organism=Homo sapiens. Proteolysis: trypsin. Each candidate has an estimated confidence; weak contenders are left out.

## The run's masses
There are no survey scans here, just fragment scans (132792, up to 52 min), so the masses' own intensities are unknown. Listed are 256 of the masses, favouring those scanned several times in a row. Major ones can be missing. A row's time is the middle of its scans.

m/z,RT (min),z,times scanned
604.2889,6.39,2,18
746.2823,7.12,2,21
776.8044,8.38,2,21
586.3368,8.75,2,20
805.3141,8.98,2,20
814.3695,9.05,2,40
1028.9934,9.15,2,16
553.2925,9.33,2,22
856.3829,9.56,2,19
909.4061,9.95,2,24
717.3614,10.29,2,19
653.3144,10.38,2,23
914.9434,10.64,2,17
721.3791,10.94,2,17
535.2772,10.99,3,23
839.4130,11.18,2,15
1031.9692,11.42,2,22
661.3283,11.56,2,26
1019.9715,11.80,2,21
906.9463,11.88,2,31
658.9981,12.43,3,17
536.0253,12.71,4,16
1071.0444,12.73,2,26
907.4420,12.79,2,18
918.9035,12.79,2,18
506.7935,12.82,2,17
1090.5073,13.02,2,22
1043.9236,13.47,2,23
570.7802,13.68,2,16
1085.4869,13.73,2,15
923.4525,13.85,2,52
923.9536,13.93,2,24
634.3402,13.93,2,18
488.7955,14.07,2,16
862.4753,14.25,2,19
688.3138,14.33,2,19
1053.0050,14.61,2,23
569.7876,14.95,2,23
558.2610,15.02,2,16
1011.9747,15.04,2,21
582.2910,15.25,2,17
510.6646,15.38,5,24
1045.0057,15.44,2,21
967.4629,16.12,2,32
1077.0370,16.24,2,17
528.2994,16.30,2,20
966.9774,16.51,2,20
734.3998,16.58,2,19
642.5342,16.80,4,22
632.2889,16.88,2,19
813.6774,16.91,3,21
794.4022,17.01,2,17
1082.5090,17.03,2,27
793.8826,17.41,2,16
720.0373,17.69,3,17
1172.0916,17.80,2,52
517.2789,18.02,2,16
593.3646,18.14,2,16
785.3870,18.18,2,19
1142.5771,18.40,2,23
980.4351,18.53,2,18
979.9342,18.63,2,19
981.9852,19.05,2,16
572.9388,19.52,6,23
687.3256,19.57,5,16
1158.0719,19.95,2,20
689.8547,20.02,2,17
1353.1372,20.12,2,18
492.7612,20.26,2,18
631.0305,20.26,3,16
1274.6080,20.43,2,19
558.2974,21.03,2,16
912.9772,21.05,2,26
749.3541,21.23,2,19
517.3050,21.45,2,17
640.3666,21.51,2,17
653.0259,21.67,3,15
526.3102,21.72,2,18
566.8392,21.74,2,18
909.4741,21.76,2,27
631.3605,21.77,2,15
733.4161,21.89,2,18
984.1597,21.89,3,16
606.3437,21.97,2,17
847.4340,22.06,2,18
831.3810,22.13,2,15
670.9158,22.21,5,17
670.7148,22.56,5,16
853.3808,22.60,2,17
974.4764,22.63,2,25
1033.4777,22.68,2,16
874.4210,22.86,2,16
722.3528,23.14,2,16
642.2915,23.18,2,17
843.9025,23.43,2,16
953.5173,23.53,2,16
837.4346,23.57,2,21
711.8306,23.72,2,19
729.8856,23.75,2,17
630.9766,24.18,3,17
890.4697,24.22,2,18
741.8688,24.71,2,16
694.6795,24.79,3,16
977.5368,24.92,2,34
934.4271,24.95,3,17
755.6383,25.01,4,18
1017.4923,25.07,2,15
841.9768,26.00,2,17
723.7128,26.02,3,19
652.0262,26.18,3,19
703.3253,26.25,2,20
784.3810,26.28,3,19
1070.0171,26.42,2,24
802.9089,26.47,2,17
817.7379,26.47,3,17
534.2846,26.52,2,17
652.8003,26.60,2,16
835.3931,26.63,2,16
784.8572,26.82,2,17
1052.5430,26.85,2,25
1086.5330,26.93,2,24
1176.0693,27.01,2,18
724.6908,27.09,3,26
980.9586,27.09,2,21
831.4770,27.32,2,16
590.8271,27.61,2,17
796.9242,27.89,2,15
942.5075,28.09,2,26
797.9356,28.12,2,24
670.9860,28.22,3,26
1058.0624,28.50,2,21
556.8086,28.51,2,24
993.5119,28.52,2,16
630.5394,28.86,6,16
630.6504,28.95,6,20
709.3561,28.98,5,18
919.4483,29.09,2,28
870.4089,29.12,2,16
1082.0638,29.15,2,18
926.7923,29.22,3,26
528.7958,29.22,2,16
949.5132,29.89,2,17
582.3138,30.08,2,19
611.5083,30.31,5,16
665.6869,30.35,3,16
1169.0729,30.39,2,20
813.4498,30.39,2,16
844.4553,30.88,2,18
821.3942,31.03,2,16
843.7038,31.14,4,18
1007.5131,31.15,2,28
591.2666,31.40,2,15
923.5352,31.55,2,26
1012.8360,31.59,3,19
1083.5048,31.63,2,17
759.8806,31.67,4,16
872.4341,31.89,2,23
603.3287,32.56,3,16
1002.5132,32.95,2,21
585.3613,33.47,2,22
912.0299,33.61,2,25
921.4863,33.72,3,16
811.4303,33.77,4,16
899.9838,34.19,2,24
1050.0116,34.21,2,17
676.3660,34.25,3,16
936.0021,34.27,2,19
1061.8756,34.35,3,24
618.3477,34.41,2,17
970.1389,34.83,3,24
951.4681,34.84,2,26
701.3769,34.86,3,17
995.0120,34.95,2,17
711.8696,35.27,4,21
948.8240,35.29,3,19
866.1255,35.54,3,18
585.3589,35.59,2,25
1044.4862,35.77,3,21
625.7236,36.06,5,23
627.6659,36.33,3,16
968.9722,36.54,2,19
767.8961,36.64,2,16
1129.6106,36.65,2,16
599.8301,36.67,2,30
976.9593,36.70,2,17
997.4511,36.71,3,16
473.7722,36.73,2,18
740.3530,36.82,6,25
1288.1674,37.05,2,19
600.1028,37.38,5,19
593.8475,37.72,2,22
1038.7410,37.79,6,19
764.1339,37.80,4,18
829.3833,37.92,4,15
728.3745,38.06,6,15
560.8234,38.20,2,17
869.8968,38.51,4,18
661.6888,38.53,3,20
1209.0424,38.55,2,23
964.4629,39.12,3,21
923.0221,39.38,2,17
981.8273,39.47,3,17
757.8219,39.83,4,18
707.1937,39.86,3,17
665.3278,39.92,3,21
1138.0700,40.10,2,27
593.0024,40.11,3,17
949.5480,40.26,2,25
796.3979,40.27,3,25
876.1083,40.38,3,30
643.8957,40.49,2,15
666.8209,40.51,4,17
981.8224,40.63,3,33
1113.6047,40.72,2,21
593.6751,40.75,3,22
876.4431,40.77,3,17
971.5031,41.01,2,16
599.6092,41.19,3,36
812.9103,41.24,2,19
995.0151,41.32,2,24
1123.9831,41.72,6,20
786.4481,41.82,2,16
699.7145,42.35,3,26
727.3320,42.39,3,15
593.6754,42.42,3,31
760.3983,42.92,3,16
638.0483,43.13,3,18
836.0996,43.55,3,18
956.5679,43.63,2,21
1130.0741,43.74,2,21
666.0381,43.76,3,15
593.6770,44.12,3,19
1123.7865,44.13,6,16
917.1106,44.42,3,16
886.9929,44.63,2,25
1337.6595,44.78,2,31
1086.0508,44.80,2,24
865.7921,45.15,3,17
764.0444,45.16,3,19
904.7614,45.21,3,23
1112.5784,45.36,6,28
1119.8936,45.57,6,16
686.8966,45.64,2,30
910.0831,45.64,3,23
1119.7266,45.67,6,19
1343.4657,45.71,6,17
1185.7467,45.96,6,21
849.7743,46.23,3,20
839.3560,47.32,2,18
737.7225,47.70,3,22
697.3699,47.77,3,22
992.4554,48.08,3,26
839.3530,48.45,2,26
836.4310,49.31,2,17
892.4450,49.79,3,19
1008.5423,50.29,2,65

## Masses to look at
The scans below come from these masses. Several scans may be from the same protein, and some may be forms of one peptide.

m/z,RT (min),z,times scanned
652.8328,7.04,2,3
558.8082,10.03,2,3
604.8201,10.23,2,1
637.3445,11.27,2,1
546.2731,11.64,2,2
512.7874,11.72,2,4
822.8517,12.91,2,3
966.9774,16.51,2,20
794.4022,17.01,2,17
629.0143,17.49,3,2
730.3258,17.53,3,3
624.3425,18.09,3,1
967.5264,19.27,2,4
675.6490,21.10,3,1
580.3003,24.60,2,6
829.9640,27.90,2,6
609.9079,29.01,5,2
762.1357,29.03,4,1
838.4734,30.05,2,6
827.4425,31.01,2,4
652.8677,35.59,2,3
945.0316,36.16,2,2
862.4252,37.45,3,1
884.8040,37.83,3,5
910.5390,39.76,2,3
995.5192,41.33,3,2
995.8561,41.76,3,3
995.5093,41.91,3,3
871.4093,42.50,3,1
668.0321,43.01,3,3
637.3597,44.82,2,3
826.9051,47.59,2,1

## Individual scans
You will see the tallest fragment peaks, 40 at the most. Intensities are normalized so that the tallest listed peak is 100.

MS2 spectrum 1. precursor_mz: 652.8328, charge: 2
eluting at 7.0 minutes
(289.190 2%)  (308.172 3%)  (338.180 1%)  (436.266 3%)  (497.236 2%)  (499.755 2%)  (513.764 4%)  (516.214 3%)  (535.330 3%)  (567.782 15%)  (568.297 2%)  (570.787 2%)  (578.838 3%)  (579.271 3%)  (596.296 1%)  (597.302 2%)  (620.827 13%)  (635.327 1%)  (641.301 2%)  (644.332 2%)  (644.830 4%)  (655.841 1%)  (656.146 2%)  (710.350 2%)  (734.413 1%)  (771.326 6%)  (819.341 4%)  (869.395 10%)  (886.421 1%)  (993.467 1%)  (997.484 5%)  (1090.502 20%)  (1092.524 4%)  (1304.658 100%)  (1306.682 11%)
Match: IGHKVESESYR (confident, 99%)
Protein: Enolase-phosphatase E1 (ENOPH1, Q9UHY7)
Ions assigned: 338.180 y(2)+, 641.301 y(5)+, 869.395 y(7)+, 997.484 y(8)+, 567.782 y(9)++, 596.296 y(10)++, 308.172 b(3)+, 436.266 b(4)+, 535.330 b(5)+, 644.332 precursor-NH3++, 1304.658 precursor+

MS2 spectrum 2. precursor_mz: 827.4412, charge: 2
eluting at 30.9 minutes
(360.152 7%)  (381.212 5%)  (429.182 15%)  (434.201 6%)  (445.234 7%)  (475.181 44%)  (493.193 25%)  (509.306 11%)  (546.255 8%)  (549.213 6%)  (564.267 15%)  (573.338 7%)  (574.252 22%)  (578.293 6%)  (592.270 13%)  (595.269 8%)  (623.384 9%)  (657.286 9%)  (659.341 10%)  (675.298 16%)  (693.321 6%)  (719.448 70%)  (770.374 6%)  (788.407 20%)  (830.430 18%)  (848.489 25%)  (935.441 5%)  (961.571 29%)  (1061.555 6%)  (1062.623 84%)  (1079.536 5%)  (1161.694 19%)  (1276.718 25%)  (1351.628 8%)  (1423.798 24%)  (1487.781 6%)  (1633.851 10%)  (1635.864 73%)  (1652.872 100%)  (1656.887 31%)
Match: ETFDVTLEPLSFKK (confident, 99%)
Protein: Coagulation factor XIII A chain (F13A1, P00488)
Ions assigned: 509.306 y(4)+, 719.448 y(6)+, 848.489 y(7)+, 961.571 y(8)+, 1062.623 y(9)+, 1161.694 y(10)+, 1276.718 y(11)+, 1423.798 y(12)+, 493.193 b(4)+, 592.270 b(5)+, 693.321 b(6)+, 935.441 b(8)+, 360.152 b(3)-H2O+, 475.181 b(4)-H2O+, 574.252 b(5)-H2O+, 675.298 b(6)-H2O+, 564.267 a(5)+, 573.338 int PLSFK

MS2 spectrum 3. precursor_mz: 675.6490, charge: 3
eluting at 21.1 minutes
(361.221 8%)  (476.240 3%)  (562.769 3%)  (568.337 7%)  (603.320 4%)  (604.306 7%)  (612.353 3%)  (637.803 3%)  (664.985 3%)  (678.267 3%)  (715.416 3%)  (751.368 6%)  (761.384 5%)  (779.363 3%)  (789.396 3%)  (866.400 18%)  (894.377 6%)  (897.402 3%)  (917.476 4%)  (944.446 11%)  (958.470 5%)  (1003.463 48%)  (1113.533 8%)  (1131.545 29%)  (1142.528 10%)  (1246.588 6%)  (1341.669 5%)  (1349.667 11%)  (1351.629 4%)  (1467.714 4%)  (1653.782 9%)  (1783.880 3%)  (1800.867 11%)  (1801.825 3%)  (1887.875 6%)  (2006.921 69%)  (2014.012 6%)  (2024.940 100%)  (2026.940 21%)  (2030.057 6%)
Match: HSFYMLDKHDFQDSVR (confident, 99%)
Protein: Integrin alpha-1 (ITGA1, P56199)
Ions assigned: 361.221 y(3)+, 476.240 y(4)+, 604.306 y(5)+, 751.368 y(6)+, 866.400 y(7)+, 1003.463 y(8)+, 1131.545 y(9)+, 1246.588 y(10)+, 1653.782 y(13)+, 1800.867 y(14)+, 1887.875 y(15)+, 944.446 y(15)++, 779.363 b(6)+, 894.377 b(7)+, 1113.533 y(9)-H2O+, 1341.669 y(11)-H2O+, 1142.528 b(9)-NH3+, 2024.940 precursor+

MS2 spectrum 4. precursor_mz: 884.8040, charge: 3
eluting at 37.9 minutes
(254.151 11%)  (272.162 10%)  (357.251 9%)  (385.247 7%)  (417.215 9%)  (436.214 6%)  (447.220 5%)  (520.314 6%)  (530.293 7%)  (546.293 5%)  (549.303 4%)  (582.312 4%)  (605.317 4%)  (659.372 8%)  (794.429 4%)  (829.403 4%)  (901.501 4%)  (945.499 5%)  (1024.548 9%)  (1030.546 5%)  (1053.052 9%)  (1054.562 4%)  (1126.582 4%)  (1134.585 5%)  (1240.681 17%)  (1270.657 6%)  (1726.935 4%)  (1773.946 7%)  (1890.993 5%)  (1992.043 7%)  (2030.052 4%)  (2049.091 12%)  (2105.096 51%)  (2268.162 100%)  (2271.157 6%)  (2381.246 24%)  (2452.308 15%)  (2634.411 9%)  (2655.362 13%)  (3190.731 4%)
Match: GTILYLQKDEYRPDKALSEGDLK (possible, 60%)
Protein: PH and SEC7 domain-containing protein 2 (PSD2, Q9BQI7), if the peptide is right
Ions assigned: 2105.096 y(18)+, 1053.052 y(18)++, 2268.162 y(19)+, 1134.585 y(19)++, 2381.246 y(20)+, 272.162 b(3)+, 385.247 b(4)+, 254.151 b(3)-H2O+, 357.251 a(4)+

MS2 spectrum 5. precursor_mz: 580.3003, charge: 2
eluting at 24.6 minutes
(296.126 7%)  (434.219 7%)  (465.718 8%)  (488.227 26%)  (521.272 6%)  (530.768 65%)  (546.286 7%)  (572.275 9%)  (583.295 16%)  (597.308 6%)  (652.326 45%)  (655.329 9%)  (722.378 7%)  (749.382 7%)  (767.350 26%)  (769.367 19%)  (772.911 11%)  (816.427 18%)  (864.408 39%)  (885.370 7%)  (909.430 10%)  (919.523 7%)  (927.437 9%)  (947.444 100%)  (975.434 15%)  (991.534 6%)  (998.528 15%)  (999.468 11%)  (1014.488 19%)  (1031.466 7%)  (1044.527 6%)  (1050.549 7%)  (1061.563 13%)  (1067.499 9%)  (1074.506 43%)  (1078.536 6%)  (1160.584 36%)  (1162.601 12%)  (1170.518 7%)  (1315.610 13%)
Match: VLT[-18.0106]PDAFVC[+57.0215]R (probable, 90%)
Protein: Plasma kallikrein (KLKB1, P03952)
Ions assigned: 434.219 y(3)+, 652.326 y(5)+, 767.350 y(6)+, 864.408 y(7)+, 947.444 y(8)+, 530.768 y(9)++, 296.126 int T[-18.0106]PD

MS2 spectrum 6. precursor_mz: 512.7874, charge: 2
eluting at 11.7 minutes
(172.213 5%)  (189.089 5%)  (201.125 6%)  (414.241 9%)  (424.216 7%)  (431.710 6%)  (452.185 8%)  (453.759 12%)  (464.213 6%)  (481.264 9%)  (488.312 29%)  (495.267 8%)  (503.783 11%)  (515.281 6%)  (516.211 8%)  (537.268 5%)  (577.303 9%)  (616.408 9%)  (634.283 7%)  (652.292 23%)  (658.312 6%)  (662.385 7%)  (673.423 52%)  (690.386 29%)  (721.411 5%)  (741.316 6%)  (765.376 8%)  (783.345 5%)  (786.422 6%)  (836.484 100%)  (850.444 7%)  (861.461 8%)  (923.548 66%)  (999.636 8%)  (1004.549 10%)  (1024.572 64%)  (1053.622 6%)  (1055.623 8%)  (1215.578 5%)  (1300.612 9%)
Match: TSYGKDLIK (confident, 99%)
Protein: Annexin A7 (ANXA7, P20073)
Ions assigned: 488.312 y(4)+, 616.408 y(5)+, 673.423 y(6)+, 836.484 y(7)+, 189.089 b(2)+, 537.268 b(5)+, 652.292 b(6)+, 765.376 b(7)+, 453.759 y(8)-NH3++, 634.283 b(6)-H2O+, 503.783 precursor-H2O++, 1024.572 precursor+, 464.213 int YGKD

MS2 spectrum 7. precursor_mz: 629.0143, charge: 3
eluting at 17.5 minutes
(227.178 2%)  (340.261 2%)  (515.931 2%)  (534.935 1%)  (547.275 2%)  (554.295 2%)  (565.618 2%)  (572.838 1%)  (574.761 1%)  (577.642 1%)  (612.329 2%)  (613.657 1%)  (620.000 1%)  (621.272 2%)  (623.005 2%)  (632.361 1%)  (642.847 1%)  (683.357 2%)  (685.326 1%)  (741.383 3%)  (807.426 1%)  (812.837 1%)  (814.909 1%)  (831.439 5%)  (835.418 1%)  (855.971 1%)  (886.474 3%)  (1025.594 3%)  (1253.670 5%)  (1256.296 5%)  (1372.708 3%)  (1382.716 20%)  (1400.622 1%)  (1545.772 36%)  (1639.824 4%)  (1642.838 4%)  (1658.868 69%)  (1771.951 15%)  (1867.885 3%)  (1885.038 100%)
Match: no confident match

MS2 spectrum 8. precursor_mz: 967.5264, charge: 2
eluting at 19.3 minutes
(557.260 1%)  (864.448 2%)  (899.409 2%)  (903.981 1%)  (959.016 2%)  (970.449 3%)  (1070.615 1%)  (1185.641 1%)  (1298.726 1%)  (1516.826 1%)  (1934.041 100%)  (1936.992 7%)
Match: NVWVHLDGPGVTRPMKK (possible, 60%)
Protein: Coagulation factor XIII A chain (F13A1, P00488), if the peptide is right
Ions assigned: 1070.615 y(10)+, 1185.641 y(11)+, 1298.726 y(12)+, 864.448 b(7)+, 1516.826 y(14)-H2O+, 959.016 precursor-NH3++, 1934.041 precursor+

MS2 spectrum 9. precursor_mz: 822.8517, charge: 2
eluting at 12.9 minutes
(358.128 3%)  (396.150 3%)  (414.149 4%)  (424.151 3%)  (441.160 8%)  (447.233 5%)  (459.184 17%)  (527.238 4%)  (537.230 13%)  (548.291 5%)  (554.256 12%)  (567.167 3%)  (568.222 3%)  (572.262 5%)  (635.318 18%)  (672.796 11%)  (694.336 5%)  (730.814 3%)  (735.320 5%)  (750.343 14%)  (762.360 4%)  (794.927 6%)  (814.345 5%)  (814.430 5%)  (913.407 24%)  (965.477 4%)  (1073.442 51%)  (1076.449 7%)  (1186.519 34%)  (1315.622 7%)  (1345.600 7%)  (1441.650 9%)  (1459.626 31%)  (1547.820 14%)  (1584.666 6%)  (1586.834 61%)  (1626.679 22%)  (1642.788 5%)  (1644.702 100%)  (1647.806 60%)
Match: NADGTIC[+57.0215]YDSTHYK (confident, 99%)
Protein: Aldo-keto reductase family 1 member A1 (AKR1A1, P14550)
Ions assigned: 447.233 y(3)+, 548.291 y(4)+, 635.318 y(5)+, 750.343 y(6)+, 913.407 y(7)+, 1073.442 y(8)+, 537.230 y(8)++, 1186.519 y(9)+, 672.796 y(11)++, 1459.626 y(12)+, 459.184 b(5)+, 572.262 b(6)+, 554.256 b(6)-H2O+, 814.345 precursor-NH3++, 1644.702 precursor+

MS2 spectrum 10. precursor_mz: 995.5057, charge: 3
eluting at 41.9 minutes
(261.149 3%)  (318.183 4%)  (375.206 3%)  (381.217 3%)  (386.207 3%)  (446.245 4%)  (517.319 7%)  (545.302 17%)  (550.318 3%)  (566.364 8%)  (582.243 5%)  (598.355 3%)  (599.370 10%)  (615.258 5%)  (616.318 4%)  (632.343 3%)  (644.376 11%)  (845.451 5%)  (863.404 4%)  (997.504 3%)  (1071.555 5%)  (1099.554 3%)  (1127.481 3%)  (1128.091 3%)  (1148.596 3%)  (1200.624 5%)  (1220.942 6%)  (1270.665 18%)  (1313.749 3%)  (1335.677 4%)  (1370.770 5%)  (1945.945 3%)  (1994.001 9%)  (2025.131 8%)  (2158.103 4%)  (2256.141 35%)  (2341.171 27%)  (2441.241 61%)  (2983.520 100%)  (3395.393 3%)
Match: GLFQVVSGGM[+15.9949]VLQ[-17.0265]LQQGDQVWVEKDPK (unlikely, 10%) or GLFQVVSGGM[+15.9949]VLQLQ[-17.0265]QGDQVWVEKDPK (unlikely, 10%) or GLFQVVSGGM[+15.9949]VLQLQQ[-17.0265]GDQVWVEKDPK (unlikely, 10%) or GLFQVVSGGM[+15.9949]VLQLQQGDQ[-17.0265]VWVEKDPK (unlikely, 10%)
The fragments leave the site open.
Protein: Complement C1q subcomponent subunit A (C1QA, P02745), if the peptide is right
Ions assigned (top candidate): 616.318 y(5)+, 2341.171 y(21)+, 318.183 b(3)+, 446.245 b(4)+, 545.302 b(5)+, 644.376 b(6)+, 845.451 b(9)+

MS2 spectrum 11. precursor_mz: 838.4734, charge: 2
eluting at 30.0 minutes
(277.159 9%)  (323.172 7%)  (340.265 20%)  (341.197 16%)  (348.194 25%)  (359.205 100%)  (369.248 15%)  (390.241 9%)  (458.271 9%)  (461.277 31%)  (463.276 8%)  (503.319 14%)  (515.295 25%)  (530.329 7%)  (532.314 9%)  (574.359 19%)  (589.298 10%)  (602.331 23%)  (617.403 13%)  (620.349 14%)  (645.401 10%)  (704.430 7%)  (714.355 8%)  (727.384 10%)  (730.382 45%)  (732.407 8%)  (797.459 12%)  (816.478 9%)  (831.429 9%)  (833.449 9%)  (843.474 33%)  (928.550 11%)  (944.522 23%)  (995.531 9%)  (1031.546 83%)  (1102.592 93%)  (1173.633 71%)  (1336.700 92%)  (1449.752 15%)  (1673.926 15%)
Match: LLIYAASTLQSGVPSR (confident, 99%)
Protein: Immunoglobulin kappa variable 1-27 (IGKV1-27, A0A075B6S5) (or a close relative)
Ions assigned: 359.205 y(3)+, 458.271 y(4)+, 515.295 y(5)+, 602.331 y(6)+, 730.382 y(7)+, 843.474 y(8)+, 944.522 y(9)+, 1031.546 y(10)+, 1102.592 y(11)+, 1173.633 y(12)+, 1336.700 y(13)+, 1449.752 y(14)+, 340.265 b(3)+, 503.319 b(4)+, 574.359 b(5)+, 645.401 b(6)+, 341.197 y(3)-H2O+, 928.550 b(9)-H2O+, 617.403 a(6)+, 348.194 int IYA, 390.241 int LIY, 461.277 int LIYA

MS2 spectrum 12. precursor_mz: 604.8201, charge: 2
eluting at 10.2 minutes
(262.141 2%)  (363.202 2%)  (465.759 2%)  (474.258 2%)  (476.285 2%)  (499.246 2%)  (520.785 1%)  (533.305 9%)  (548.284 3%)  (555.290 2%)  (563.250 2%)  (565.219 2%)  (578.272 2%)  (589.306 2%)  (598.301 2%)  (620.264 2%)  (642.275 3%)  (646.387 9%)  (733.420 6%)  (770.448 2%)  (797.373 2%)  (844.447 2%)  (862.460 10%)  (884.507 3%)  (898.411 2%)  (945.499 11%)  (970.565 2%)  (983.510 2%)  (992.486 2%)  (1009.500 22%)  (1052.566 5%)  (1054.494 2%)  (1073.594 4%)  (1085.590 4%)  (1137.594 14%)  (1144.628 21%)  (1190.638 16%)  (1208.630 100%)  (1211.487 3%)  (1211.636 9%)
Match: AKM[+15.9949]ESLGITSR (confident, 99%)
Protein: Complement component C8 alpha chain (C8A, P07357)
Ions assigned: 363.202 y(3)+, 476.285 y(4)+, 533.305 y(5)+, 646.387 y(6)+, 733.420 y(7)+, 862.460 y(8)+, 1009.500 y(9)+, 1137.594 y(10)+, 563.250 b(5)+, 844.447 y(8)-H2O+, 945.499 y(9)-CH4SO+, 1073.594 y(10)-CH4SO+, 1208.630 precursor+

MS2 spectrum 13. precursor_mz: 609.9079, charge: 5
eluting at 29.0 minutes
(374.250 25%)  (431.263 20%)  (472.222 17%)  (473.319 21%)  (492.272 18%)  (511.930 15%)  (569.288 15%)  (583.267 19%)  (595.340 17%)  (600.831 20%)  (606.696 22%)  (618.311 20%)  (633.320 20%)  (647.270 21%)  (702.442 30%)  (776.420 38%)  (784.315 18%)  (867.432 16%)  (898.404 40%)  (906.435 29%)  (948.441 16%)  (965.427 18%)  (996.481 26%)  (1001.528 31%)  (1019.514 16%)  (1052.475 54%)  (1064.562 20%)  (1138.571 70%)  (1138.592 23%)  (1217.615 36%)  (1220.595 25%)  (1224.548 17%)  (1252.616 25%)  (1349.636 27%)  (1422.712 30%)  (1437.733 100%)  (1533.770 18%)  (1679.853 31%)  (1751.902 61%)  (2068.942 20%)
Match: WVGGQHPC[+57.0215]FIIAEIGQNHQGDLDVAKR (probable, 90%)
Protein: N-acetylneuraminate-9-phosphate synthase (NANS, Q9NR45)
Ions assigned: 374.250 y(3)+, 473.319 y(4)+, 1001.528 y(9)+, 1138.592 y(10)+, 1252.616 y(11)+, 1437.733 y(13)+, 1679.853 y(15)+, 492.272 y(9)-H2O++, 618.311 y(11)-NH3++, 1533.770 y(14)-NH3+, 867.432 y(16)-NH3++, 583.267 b(10)-NH3++, 1349.636 b(12)-NH3+, 1220.595 b(22)-H2O++

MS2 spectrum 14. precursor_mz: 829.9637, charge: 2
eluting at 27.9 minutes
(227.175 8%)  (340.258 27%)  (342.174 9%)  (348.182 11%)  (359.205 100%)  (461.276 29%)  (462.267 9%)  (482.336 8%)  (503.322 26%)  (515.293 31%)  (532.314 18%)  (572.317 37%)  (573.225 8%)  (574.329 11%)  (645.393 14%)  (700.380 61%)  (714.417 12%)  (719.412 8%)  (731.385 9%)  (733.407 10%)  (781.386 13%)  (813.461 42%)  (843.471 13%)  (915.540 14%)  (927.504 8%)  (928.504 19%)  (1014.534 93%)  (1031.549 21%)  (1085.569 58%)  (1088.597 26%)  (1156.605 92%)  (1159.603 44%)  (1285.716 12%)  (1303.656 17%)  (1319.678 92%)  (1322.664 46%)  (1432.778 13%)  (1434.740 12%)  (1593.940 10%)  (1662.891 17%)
Match: LLIYAASTLQ[-17.0265]SGVPSR (unlikely, 25%)
Protein: Immunoglobulin kappa variable 1-27 (IGKV1-27, A0A075B6S5) (or a close relative), if the peptide is right
Ions assigned: 359.205 y(3)+, 515.293 y(5)+, 927.504 y(9)+, 1014.534 y(10)+, 1085.569 y(11)+, 1156.605 y(12)+, 1319.678 y(13)+, 227.175 b(2)+, 340.258 b(3)+, 503.322 b(4)+, 645.393 b(6)+, 342.174 y(3)-NH3+, 714.417 b(7)-H2O+, 461.276 int LIYA

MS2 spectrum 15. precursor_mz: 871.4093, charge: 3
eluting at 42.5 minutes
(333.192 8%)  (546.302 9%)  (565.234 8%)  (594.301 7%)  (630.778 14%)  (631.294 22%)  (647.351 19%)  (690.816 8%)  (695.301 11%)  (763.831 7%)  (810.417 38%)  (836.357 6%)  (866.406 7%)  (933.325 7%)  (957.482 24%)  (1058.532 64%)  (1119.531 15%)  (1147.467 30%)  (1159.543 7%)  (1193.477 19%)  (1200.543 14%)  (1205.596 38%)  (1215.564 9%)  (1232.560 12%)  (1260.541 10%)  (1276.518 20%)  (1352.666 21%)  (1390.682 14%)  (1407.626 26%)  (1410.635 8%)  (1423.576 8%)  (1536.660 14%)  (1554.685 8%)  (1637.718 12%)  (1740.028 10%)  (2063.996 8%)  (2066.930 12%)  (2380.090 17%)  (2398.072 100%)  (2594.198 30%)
Match: TIC[+57.0215]TYHPNC[+57.0215]LFFTFYTNVWK (confident, 99%)
Protein: Plasma kallikrein (KLKB1, P03952)
Ions assigned: 333.192 y(2)+, 546.302 y(4)+, 647.351 y(5)+, 810.417 y(6)+, 957.482 y(7)+, 1058.532 y(8)+, 1205.596 y(9)+, 1352.666 y(10)+, 1119.531 y(17)++, 2398.072 y(18)+, 1147.467 b(9)+, 1260.541 b(10)+, 630.778 b(10)++, 1407.626 b(11)+, 1554.685 b(12)+, 2066.930 b(16)+, 594.301 y(9)-H2O++, 2380.090 y(18)-H2O+, 565.234 b(9)-H2O++, 695.301 b(11)-H2O++, 1536.660 b(12)-H2O+, 1637.718 b(13)-H2O+, 1232.560 a(10)+

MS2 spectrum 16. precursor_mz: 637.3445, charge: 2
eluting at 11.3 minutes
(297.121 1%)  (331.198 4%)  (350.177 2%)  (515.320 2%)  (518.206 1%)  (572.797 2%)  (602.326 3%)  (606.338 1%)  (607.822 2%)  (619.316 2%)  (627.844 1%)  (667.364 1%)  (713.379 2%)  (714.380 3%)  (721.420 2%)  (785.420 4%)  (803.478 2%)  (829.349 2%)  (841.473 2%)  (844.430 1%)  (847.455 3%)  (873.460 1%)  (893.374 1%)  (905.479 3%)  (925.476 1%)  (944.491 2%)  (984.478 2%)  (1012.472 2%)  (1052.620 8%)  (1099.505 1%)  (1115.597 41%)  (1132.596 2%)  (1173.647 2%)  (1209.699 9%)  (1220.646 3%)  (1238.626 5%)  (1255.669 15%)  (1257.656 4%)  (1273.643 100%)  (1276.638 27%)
Match: ASPIKM[+15.9949]DLAPSK (probable, 90%)
Protein: Microtubule-associated protein 4 (MAP4, P27816)
Ions assigned: 331.198 y(3)+, 515.320 y(5)+, 905.479 y(8)+, 1115.597 y(10)+, 713.379 y(7)-CH4SO+, 841.473 y(8)-CH4SO+, 925.476 b(9)-H2O+

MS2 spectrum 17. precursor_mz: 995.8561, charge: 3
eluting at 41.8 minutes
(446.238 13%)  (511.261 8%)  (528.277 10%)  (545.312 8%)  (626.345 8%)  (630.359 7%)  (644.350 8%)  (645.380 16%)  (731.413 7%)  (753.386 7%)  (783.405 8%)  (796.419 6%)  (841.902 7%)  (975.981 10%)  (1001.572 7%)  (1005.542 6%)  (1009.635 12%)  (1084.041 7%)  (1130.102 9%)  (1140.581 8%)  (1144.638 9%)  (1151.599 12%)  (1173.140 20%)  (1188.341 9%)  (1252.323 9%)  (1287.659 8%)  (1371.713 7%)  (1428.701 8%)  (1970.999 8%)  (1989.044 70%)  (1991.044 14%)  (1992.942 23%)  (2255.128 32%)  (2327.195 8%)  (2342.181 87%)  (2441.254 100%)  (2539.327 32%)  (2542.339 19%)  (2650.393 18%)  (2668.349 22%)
Match: GLFQVVSGGMVLQLQQGDQVWVEKDPK (probable, 90%)
Protein: Complement C1q subcomponent subunit A (C1QA, P02745)
Ions assigned: 1428.701 y(12)+, 1005.542 y(17)++, 2255.128 y(20)+, 2342.181 y(21)+, 2441.254 y(22)+, 2668.349 y(24)+, 446.238 b(4)+, 545.312 b(5)+, 731.413 b(7)+, 1371.713 b(25)++, 2650.393 y(24)-H2O+, 528.277 b(5)-NH3+

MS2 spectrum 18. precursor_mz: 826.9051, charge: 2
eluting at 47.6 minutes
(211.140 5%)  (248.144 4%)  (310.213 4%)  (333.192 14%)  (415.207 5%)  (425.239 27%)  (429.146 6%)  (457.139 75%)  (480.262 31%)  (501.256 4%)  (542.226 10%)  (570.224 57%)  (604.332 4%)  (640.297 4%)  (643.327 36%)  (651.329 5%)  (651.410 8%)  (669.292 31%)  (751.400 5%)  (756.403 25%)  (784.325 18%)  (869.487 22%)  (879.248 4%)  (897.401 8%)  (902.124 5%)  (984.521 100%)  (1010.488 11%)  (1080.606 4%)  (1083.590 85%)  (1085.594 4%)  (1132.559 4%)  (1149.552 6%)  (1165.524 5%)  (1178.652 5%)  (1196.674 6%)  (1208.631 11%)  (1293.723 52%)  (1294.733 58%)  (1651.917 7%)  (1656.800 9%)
Match: C[+39.9949]SEPLVDLIYFWK (likely, 70%)
Protein: LIM and cysteine-rich domains protein 1 (LMCD1, Q9NZU5), if the peptide is right
Ions assigned: 333.192 y(2)+, 480.262 y(3)+, 643.327 y(4)+, 756.403 y(5)+, 869.487 y(6)+, 984.521 y(7)+, 1083.590 y(8)+, 1196.674 y(9)+, 1293.723 y(10)+, 457.139 b(4)+, 570.224 b(5)+, 669.292 b(6)+, 784.325 b(7)+, 897.401 b(8)+, 1010.488 b(9)+, 1178.652 y(9)-H2O+, 429.146 a(4)+, 542.226 a(5)+, 310.213 int PLV, 425.239 int PLVD, 651.410 int PLVDLI, 1294.733 y(10)+ isotope

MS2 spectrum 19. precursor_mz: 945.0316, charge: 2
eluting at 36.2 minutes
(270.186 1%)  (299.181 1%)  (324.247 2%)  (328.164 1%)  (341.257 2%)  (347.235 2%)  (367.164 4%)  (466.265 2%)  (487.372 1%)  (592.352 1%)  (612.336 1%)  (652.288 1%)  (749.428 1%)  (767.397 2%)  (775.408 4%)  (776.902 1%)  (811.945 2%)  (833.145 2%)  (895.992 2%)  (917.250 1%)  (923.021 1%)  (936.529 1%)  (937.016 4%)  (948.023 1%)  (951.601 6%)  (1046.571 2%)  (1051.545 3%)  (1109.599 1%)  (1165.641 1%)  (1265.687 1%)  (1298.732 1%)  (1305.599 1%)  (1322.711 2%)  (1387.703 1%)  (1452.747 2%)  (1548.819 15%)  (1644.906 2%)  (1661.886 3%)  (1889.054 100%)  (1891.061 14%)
Match: VKIPEGTILTMDMLTVK (confident, 99%)
Protein: N-acetylneuraminate-9-phosphate synthase (NANS, Q9NR45)
Ions assigned: 347.235 y(3)+, 1051.545 y(9)+, 1265.687 y(11)+, 1322.711 y(12)+, 1548.819 y(14)+, 1661.886 y(15)+, 341.257 b(3)+, 951.601 b(9)+, 592.352 b(11)++, 1298.732 b(12)+, 936.529 precursor-NH3++, 1889.054 precursor+

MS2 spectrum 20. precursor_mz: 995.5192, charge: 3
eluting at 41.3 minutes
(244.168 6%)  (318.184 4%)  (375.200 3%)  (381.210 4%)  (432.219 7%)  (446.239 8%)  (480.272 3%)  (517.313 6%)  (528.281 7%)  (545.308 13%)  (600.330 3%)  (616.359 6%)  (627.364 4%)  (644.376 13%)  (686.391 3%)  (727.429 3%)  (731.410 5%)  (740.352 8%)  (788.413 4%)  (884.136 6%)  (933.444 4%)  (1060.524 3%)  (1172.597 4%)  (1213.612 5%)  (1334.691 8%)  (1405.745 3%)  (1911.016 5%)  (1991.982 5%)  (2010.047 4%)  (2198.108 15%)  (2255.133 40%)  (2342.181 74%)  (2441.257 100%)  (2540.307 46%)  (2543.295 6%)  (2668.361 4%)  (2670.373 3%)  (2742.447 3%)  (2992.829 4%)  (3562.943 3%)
Match: unknown

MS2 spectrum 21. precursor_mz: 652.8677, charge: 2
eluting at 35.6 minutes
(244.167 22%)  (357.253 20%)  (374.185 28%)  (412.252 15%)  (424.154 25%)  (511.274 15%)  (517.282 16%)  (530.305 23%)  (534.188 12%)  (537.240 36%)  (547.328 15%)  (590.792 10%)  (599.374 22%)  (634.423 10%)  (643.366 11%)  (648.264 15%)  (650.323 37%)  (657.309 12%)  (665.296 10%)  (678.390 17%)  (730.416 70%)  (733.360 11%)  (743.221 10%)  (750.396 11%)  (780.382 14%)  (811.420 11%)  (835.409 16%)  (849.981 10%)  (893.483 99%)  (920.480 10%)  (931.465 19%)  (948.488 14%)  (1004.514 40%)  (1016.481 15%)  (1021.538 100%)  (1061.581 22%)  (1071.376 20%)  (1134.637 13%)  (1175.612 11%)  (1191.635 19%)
Match: LGLQYMELIPK (confident, 99%)
Protein: LIM and cysteine-rich domains protein 1 (LMCD1, Q9NZU5)
Ions assigned: 244.167 y(2)+, 357.253 y(3)+, 599.374 y(5)+, 730.416 y(6)+, 893.483 y(7)+, 1021.538 y(8)+, 511.274 y(8)++, 1134.637 y(9)+, 1191.635 y(10)+, 412.252 b(4)+, 835.409 b(7)+, 948.488 b(8)+, 1061.581 b(9)+, 1004.514 y(8)-NH3+, 931.465 b(8)-NH3+, 424.154 int YME, 537.240 int YMEL

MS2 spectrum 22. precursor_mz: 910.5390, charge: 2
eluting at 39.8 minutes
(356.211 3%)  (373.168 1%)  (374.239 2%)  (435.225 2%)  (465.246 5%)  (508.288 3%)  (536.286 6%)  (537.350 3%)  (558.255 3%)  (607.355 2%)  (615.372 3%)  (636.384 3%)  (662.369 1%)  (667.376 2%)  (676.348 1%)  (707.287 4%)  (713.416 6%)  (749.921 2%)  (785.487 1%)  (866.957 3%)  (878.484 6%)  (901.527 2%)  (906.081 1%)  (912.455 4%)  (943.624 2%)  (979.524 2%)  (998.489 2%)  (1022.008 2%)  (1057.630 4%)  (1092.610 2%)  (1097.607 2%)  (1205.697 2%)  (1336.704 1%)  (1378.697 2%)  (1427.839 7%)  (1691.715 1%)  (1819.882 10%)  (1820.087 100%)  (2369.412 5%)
Match: FVFAAVKDTILQLNLK (confident, 99%)
Protein: Guanine nucleotide-binding protein G(q) subunit alpha (GNAQ, P50148) (or a close relative)
Ions assigned: 374.239 y(3)+, 615.372 y(5)+, 1057.630 y(9)+, 465.246 b(4)+, 536.286 b(5)+, 878.484 b(8)+, 979.524 b(9)+, 1092.610 b(10)+, 1205.697 b(11)+, 667.376 b(12)++, 508.288 a(5)+, 901.527 precursor-H2O++

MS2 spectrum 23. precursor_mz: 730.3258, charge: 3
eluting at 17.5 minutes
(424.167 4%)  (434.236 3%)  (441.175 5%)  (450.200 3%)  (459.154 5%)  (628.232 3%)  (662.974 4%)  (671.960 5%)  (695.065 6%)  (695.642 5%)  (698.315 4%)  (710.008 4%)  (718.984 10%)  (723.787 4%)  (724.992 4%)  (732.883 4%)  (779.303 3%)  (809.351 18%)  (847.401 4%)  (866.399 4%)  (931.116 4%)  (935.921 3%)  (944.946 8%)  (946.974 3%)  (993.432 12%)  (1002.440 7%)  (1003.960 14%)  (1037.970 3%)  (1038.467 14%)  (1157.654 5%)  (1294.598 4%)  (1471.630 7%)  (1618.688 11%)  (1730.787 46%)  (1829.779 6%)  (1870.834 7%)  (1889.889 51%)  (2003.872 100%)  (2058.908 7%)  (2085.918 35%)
Against scan 9, the neutral mass is about 544.27 Da heavier. Shifted by that mass, divided by the ion's charge: scan 9's y(6)+ to 1294.598 (y(10)+ here), y(8)++ to 809.351 (y(12)++ here), y(9)+ to 1730.787 (y(13)+ here), y(11)++ to 944.946 (y(15)++ here), y(12)+ to 2003.872 (y(16)+ here).
Match: NADGTIC[+57.0215]YDSTHYKETWK (probable, 90%)
Protein: Aldo-keto reductase family 1 member A1 (AKR1A1, P14550)
Ions assigned: 434.236 y(3)+, 1294.598 y(10)+, 809.351 y(12)++, 1730.787 y(13)+, 944.946 y(15)++, 2003.872 y(16)+, 1002.440 y(16)++, 1037.970 y(17)++, 1870.834 y(15)-H2O+, 935.921 y(15)-H2O++, 993.432 y(16)-H2O++, 441.175 b(5)-H2O+

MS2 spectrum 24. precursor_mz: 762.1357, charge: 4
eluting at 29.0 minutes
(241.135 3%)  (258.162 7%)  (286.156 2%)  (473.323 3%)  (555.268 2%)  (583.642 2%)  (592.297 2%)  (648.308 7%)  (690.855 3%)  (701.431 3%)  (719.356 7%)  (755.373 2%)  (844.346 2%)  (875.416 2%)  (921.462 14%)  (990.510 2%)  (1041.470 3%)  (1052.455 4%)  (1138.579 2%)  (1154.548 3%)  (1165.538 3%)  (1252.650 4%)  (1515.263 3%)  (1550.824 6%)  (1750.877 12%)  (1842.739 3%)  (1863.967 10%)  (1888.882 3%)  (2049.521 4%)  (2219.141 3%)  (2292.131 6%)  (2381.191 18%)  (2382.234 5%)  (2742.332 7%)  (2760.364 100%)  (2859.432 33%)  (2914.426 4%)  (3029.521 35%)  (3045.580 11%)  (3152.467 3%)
Match: WVGGQHPC[+57.0215]FIIAEIGQNHQGDLDVAKR (probable, 90%)
Protein: N-acetylneuraminate-9-phosphate synthase (NANS, Q9NR45)
Ions assigned: 473.323 y(4)+, 701.431 y(6)+, 1138.579 y(10)+, 1252.650 y(11)+, 690.855 y(12)++, 719.356 y(13)++, 1550.824 y(14)+, 1750.877 y(16)+, 1863.967 y(17)+, 2381.191 y(21)+, 2760.364 y(25)+, 2859.432 y(26)+, 286.156 b(2)+, 2742.332 y(25)-H2O+, 1052.455 b(9)-NH3+, 1165.538 b(10)-NH3+, 258.162 a(2)+

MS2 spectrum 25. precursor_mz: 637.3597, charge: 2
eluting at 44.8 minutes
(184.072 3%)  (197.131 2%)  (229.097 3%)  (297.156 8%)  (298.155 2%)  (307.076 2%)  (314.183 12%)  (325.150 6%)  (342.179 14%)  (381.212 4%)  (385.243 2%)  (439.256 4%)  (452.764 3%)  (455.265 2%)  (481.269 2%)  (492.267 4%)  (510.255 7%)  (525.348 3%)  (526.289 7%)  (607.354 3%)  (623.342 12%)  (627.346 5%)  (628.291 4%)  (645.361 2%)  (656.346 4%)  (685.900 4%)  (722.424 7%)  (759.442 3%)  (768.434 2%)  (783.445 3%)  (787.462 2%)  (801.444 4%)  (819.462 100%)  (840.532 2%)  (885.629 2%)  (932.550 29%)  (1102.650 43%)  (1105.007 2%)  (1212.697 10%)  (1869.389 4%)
Match: VQNITQVGSVTK (probable, 90%)
Protein: Integrin alpha-E (ITGAE, P38570)
Ions assigned: 819.462 y(8)+, 932.550 y(9)+, 342.179 b(3)+, 455.265 b(4)+, 783.445 b(7)+, 801.444 y(8)-H2O+, 325.150 b(3)-NH3+, 314.183 a(3)+

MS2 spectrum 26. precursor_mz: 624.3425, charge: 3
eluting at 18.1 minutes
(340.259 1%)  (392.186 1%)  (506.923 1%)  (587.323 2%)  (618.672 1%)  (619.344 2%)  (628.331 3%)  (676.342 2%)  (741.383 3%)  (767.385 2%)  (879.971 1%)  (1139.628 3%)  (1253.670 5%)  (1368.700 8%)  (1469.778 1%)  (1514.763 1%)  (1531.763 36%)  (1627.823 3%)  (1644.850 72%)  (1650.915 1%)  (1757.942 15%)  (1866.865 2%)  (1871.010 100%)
Match: LLIYDNNKRPSGIPDR (probable, 90%)
Protein: Immunoglobulin lambda variable 1-51 (IGLV1-51, P01701)
Ions assigned: 741.383 y(7)+, 1139.628 y(10)+, 1253.670 y(11)+, 1368.700 y(12)+, 1531.763 y(13)+, 1644.850 y(14)+, 1757.942 y(15)+, 340.259 b(3)+, 676.342 y(12)-NH3++, 1627.823 y(14)-NH3+, 618.672 precursor-NH3+++, 1871.010 precursor+

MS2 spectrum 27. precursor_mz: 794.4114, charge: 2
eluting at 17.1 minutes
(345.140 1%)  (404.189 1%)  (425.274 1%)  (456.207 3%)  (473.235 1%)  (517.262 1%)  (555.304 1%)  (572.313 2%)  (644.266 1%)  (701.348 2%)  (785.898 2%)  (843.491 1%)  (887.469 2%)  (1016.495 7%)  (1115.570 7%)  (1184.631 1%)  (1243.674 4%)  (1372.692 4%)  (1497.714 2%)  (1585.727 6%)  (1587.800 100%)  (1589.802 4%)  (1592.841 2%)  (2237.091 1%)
Match: QSEQVEKNKINN[+0.9840]R (unlikely, 30%) or ESQLKDLEAENRR (unlikely, 20%) or QSEQVEKNKIN[+0.9840]NR (unlikely, 15%)
Protein: Clathrin light chain B (CLTB, P09497), if the peptide is right
Ions assigned (top candidate): 404.189 y(3)+, 1243.674 y(10)+, 345.140 b(3)+, 1184.631 b(10)+, 785.898 precursor-NH3++, 1587.800 precursor+

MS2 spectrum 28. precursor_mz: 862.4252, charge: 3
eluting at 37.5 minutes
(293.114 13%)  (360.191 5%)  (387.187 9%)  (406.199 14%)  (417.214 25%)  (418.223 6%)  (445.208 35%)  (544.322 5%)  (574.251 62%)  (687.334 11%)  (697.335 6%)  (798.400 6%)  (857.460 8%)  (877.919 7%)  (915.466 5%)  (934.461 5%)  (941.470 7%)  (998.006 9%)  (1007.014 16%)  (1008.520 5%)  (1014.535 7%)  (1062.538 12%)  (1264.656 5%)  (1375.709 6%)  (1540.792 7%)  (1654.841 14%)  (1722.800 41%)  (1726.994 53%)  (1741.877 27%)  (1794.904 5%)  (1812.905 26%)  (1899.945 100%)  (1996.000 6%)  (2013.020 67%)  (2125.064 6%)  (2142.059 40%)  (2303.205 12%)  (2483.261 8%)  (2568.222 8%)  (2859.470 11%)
Match: QGLYELS[-18.0106]ASNFELHVAQGDHFIK (probable, 85%) or QGLYELSAS[-18.0106]NFELHVAQGDHFIK (unlikely, 5%)
The fragments leave the site open.
Protein: Thioredoxin domain-containing protein 5 (TXNDC5, Q8NBS9)
Ions assigned (top candidate): 544.322 y(4)+, 915.466 y(8)+, 1014.535 y(9)+, 1264.656 y(11)+, 1540.792 y(13)+, 1654.841 y(14)+, 1812.905 y(16)+, 941.470 y(17)++, 998.006 y(18)++, 1062.538 y(19)++, 1741.877 b(16)+, 1375.709 y(12)-H2O+, 1794.904 y(16)-H2O+, 445.208 b(4)-NH3+, 574.251 b(5)-NH3+, 687.334 b(6)-NH3+, 406.199 int LYE

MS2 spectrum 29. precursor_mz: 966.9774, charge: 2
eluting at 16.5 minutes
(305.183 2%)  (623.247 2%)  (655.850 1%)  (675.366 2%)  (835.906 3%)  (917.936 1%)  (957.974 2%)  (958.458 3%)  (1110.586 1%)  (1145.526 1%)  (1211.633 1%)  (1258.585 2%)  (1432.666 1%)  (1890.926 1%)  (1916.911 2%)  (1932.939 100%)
Match: EEM[+15.9949]VSYFLRSSSVLGGR (possible, 45%)
Protein: RAS guanyl-releasing protein 2 (RASGRP2, Q7LDG7), if the peptide is right
Ions assigned: 675.366 y(7)+, 1258.585 b(10)+, 1432.666 b(12)+, 957.974 precursor-H2O++, 958.458 precursor-NH3++, 1932.939 precursor+

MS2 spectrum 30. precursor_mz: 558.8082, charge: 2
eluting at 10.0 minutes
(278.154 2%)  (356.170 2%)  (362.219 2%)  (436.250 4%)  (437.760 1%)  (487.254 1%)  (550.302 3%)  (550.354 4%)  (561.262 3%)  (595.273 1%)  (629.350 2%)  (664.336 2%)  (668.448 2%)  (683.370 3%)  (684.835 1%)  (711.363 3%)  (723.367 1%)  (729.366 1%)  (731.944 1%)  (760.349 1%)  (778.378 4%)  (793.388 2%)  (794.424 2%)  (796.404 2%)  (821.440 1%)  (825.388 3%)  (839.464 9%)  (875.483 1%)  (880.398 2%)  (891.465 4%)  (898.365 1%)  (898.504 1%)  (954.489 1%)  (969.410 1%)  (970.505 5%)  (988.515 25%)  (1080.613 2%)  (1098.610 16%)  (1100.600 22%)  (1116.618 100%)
Match: KPLNTEGVMK (confident, 99%)
Protein: Coagulation factor XIII A chain (F13A1, P00488)
Ions assigned: 278.154 y(2)+, 664.336 y(6)+, 778.378 y(7)+, 891.465 y(8)+, 988.515 y(9)+, 683.370 b(6)+, 839.464 b(8)+, 970.505 b(9)+, 723.367 b(7)-NH3+, 1116.618 precursor+

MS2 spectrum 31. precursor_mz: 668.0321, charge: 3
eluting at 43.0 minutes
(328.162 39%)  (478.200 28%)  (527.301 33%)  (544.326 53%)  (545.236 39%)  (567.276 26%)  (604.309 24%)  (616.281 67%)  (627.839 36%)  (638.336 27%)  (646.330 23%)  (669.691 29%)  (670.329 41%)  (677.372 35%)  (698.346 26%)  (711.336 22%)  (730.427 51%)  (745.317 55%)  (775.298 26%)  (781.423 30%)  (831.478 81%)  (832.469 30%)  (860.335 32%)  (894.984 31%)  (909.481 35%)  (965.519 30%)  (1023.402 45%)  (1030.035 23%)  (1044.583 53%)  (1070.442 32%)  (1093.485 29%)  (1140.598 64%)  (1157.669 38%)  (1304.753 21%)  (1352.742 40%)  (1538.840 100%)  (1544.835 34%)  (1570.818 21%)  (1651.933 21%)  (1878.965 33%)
Match: [+57.0215]-GVNLQEFLNVTSVHLFK (likely, 70%)
Protein: Coagulation factor XIII A chain (F13A1, P00488), if the peptide is right
Ions assigned: 544.326 y(4)+, 730.427 y(6)+, 831.478 y(7)+, 1044.583 y(9)+, 1157.669 y(10)+, 1304.753 y(11)+, 781.423 y(13)++, 894.984 y(15)++, 328.162 b(3)+, 698.346 b(6)+, 527.301 y(4)-NH3+

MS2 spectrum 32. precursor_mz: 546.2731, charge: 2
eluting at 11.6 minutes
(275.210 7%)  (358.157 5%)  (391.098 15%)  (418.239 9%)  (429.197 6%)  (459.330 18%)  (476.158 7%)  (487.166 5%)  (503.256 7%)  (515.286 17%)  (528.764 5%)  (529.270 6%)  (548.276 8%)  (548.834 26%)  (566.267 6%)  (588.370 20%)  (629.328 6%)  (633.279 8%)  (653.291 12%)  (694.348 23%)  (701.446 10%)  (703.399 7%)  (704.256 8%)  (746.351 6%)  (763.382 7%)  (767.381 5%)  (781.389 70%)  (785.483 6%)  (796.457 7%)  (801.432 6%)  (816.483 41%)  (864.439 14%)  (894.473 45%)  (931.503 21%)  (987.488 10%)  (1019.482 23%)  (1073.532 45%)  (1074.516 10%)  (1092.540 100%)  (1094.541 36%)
Match: C[+57.0215]DDLEALKK (confident, 99%)
Protein: Integrin beta-1 (ITGB1, P05556)
Ions assigned: 275.210 y(2)+, 459.330 y(4)+, 588.370 y(5)+, 701.446 y(6)+, 816.483 y(7)+, 931.503 y(8)+, 391.098 b(3)+, 704.256 b(6)+, 429.197 int DLEA

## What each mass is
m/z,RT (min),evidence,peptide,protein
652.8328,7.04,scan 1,IGHKVESESYR,ENOPH1
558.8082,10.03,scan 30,KPLNTEGVMK,F13A1
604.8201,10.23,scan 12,AKM[+15.9949]ESLGITSR,C8A
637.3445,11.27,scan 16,ASPIKM[+15.9949]DLAPSK,MAP4
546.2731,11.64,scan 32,C[+57.0215]DDLEALKK,ITGB1
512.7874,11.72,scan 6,TSYGKDLIK,ANXA7
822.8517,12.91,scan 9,NADGTIC[+57.0215]YDSTHYK,AKR1A1
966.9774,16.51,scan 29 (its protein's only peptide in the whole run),EEM[+15.9949]VSYFLRSSSVLGGR (only a guess),"RASGRP2, if the peptide is right (rests on one peptide)"
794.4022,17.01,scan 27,QSEQVEKNKINN[+0.9840]R (only a guess),"CLTB, if the peptide is right"
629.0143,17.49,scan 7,no label,-
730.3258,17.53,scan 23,NADGTIC[+57.0215]YDSTHYKETWK,AKR1A1
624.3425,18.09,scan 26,LLIYDNNKRPSGIPDR,IGLV1-51
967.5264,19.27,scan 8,NVWVHLDGPGVTRPMKK (uncertain),"F13A1, if the peptide is right"
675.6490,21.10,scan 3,HSFYMLDKHDFQDSVR,ITGA1
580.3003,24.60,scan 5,VLT[-18.0106]PDAFVC[+57.0215]R,KLKB1
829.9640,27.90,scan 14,LLIYAASTLQ[-17.0265]SGVPSR (only a guess),"IGKV1-27 (or a close relative), if the peptide is right"
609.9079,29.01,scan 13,WVGGQHPC[+57.0215]FIIAEIGQNHQGDLDVAKR,NANS
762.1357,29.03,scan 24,WVGGQHPC[+57.0215]FIIAEIGQNHQGDLDVAKR,NANS
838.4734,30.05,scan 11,LLIYAASTLQSGVPSR,IGKV1-27 (or a close relative)
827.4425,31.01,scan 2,ETFDVTLEPLSFKK,F13A1
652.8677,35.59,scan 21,LGLQYMELIPK,LMCD1
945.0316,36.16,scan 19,VKIPEGTILTMDMLTVK,NANS
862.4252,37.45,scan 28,QGLYELS[-18.0106]ASNFELHVAQGDHFIK (site uncertain),TXNDC5
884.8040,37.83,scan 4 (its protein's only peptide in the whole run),GTILYLQKDEYRPDKALSEGDLK (uncertain),"PSD2, if the peptide is right (rests on one peptide)"
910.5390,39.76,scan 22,FVFAAVKDTILQLNLK,GNAQ (or a close relative)
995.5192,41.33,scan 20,no label,-
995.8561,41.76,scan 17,GLFQVVSGGMVLQLQQGDQVWVEKDPK,C1QA
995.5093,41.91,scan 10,GLFQVVSGGM[+15.9949]VLQ[-17.0265]LQQGDQVWVEKDPK (only a guess),"C1QA, if the peptide is right"
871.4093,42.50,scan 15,TIC[+57.0215]TYHPNC[+57.0215]LFFTFYTNVWK,KLKB1
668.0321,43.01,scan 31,[+57.0215]-GVNLQEFLNVTSVHLFK (uncertain),"F13A1, if the peptide is right"
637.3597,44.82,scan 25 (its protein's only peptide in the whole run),VQNITQVGSVTK,ITGAE (rests on one peptide)
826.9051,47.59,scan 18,C[+39.9949]SEPLVDLIYFWK (uncertain),"LMCD1, if the peptide is right"

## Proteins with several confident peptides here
- Scans 2 and 30: 2 peptides of Coagulation factor XIII A chain (F13A1, P00488). These scans cover residues 505-514 and 572-585 of its 732 residues. Scans 8 and 31 may belong here too.
- Scans 5 and 15: 2 peptides of Plasma kallikrein (KLKB1, P03952). These scans cover residues 219-248 of its 638 residues.
- Scans 9 and 23: 2 peptides of Aldo-keto reductase family 1 member A1 (AKR1A1, P14550). These scans cover residues 128-145 of its 325 residues.
- Scans 13, 19 and 24: 2 peptides of N-acetylneuraminate-9-phosphate synthase (NANS, Q9NR45). These scans cover residues 12-38 and 299-315 of its 359 residues.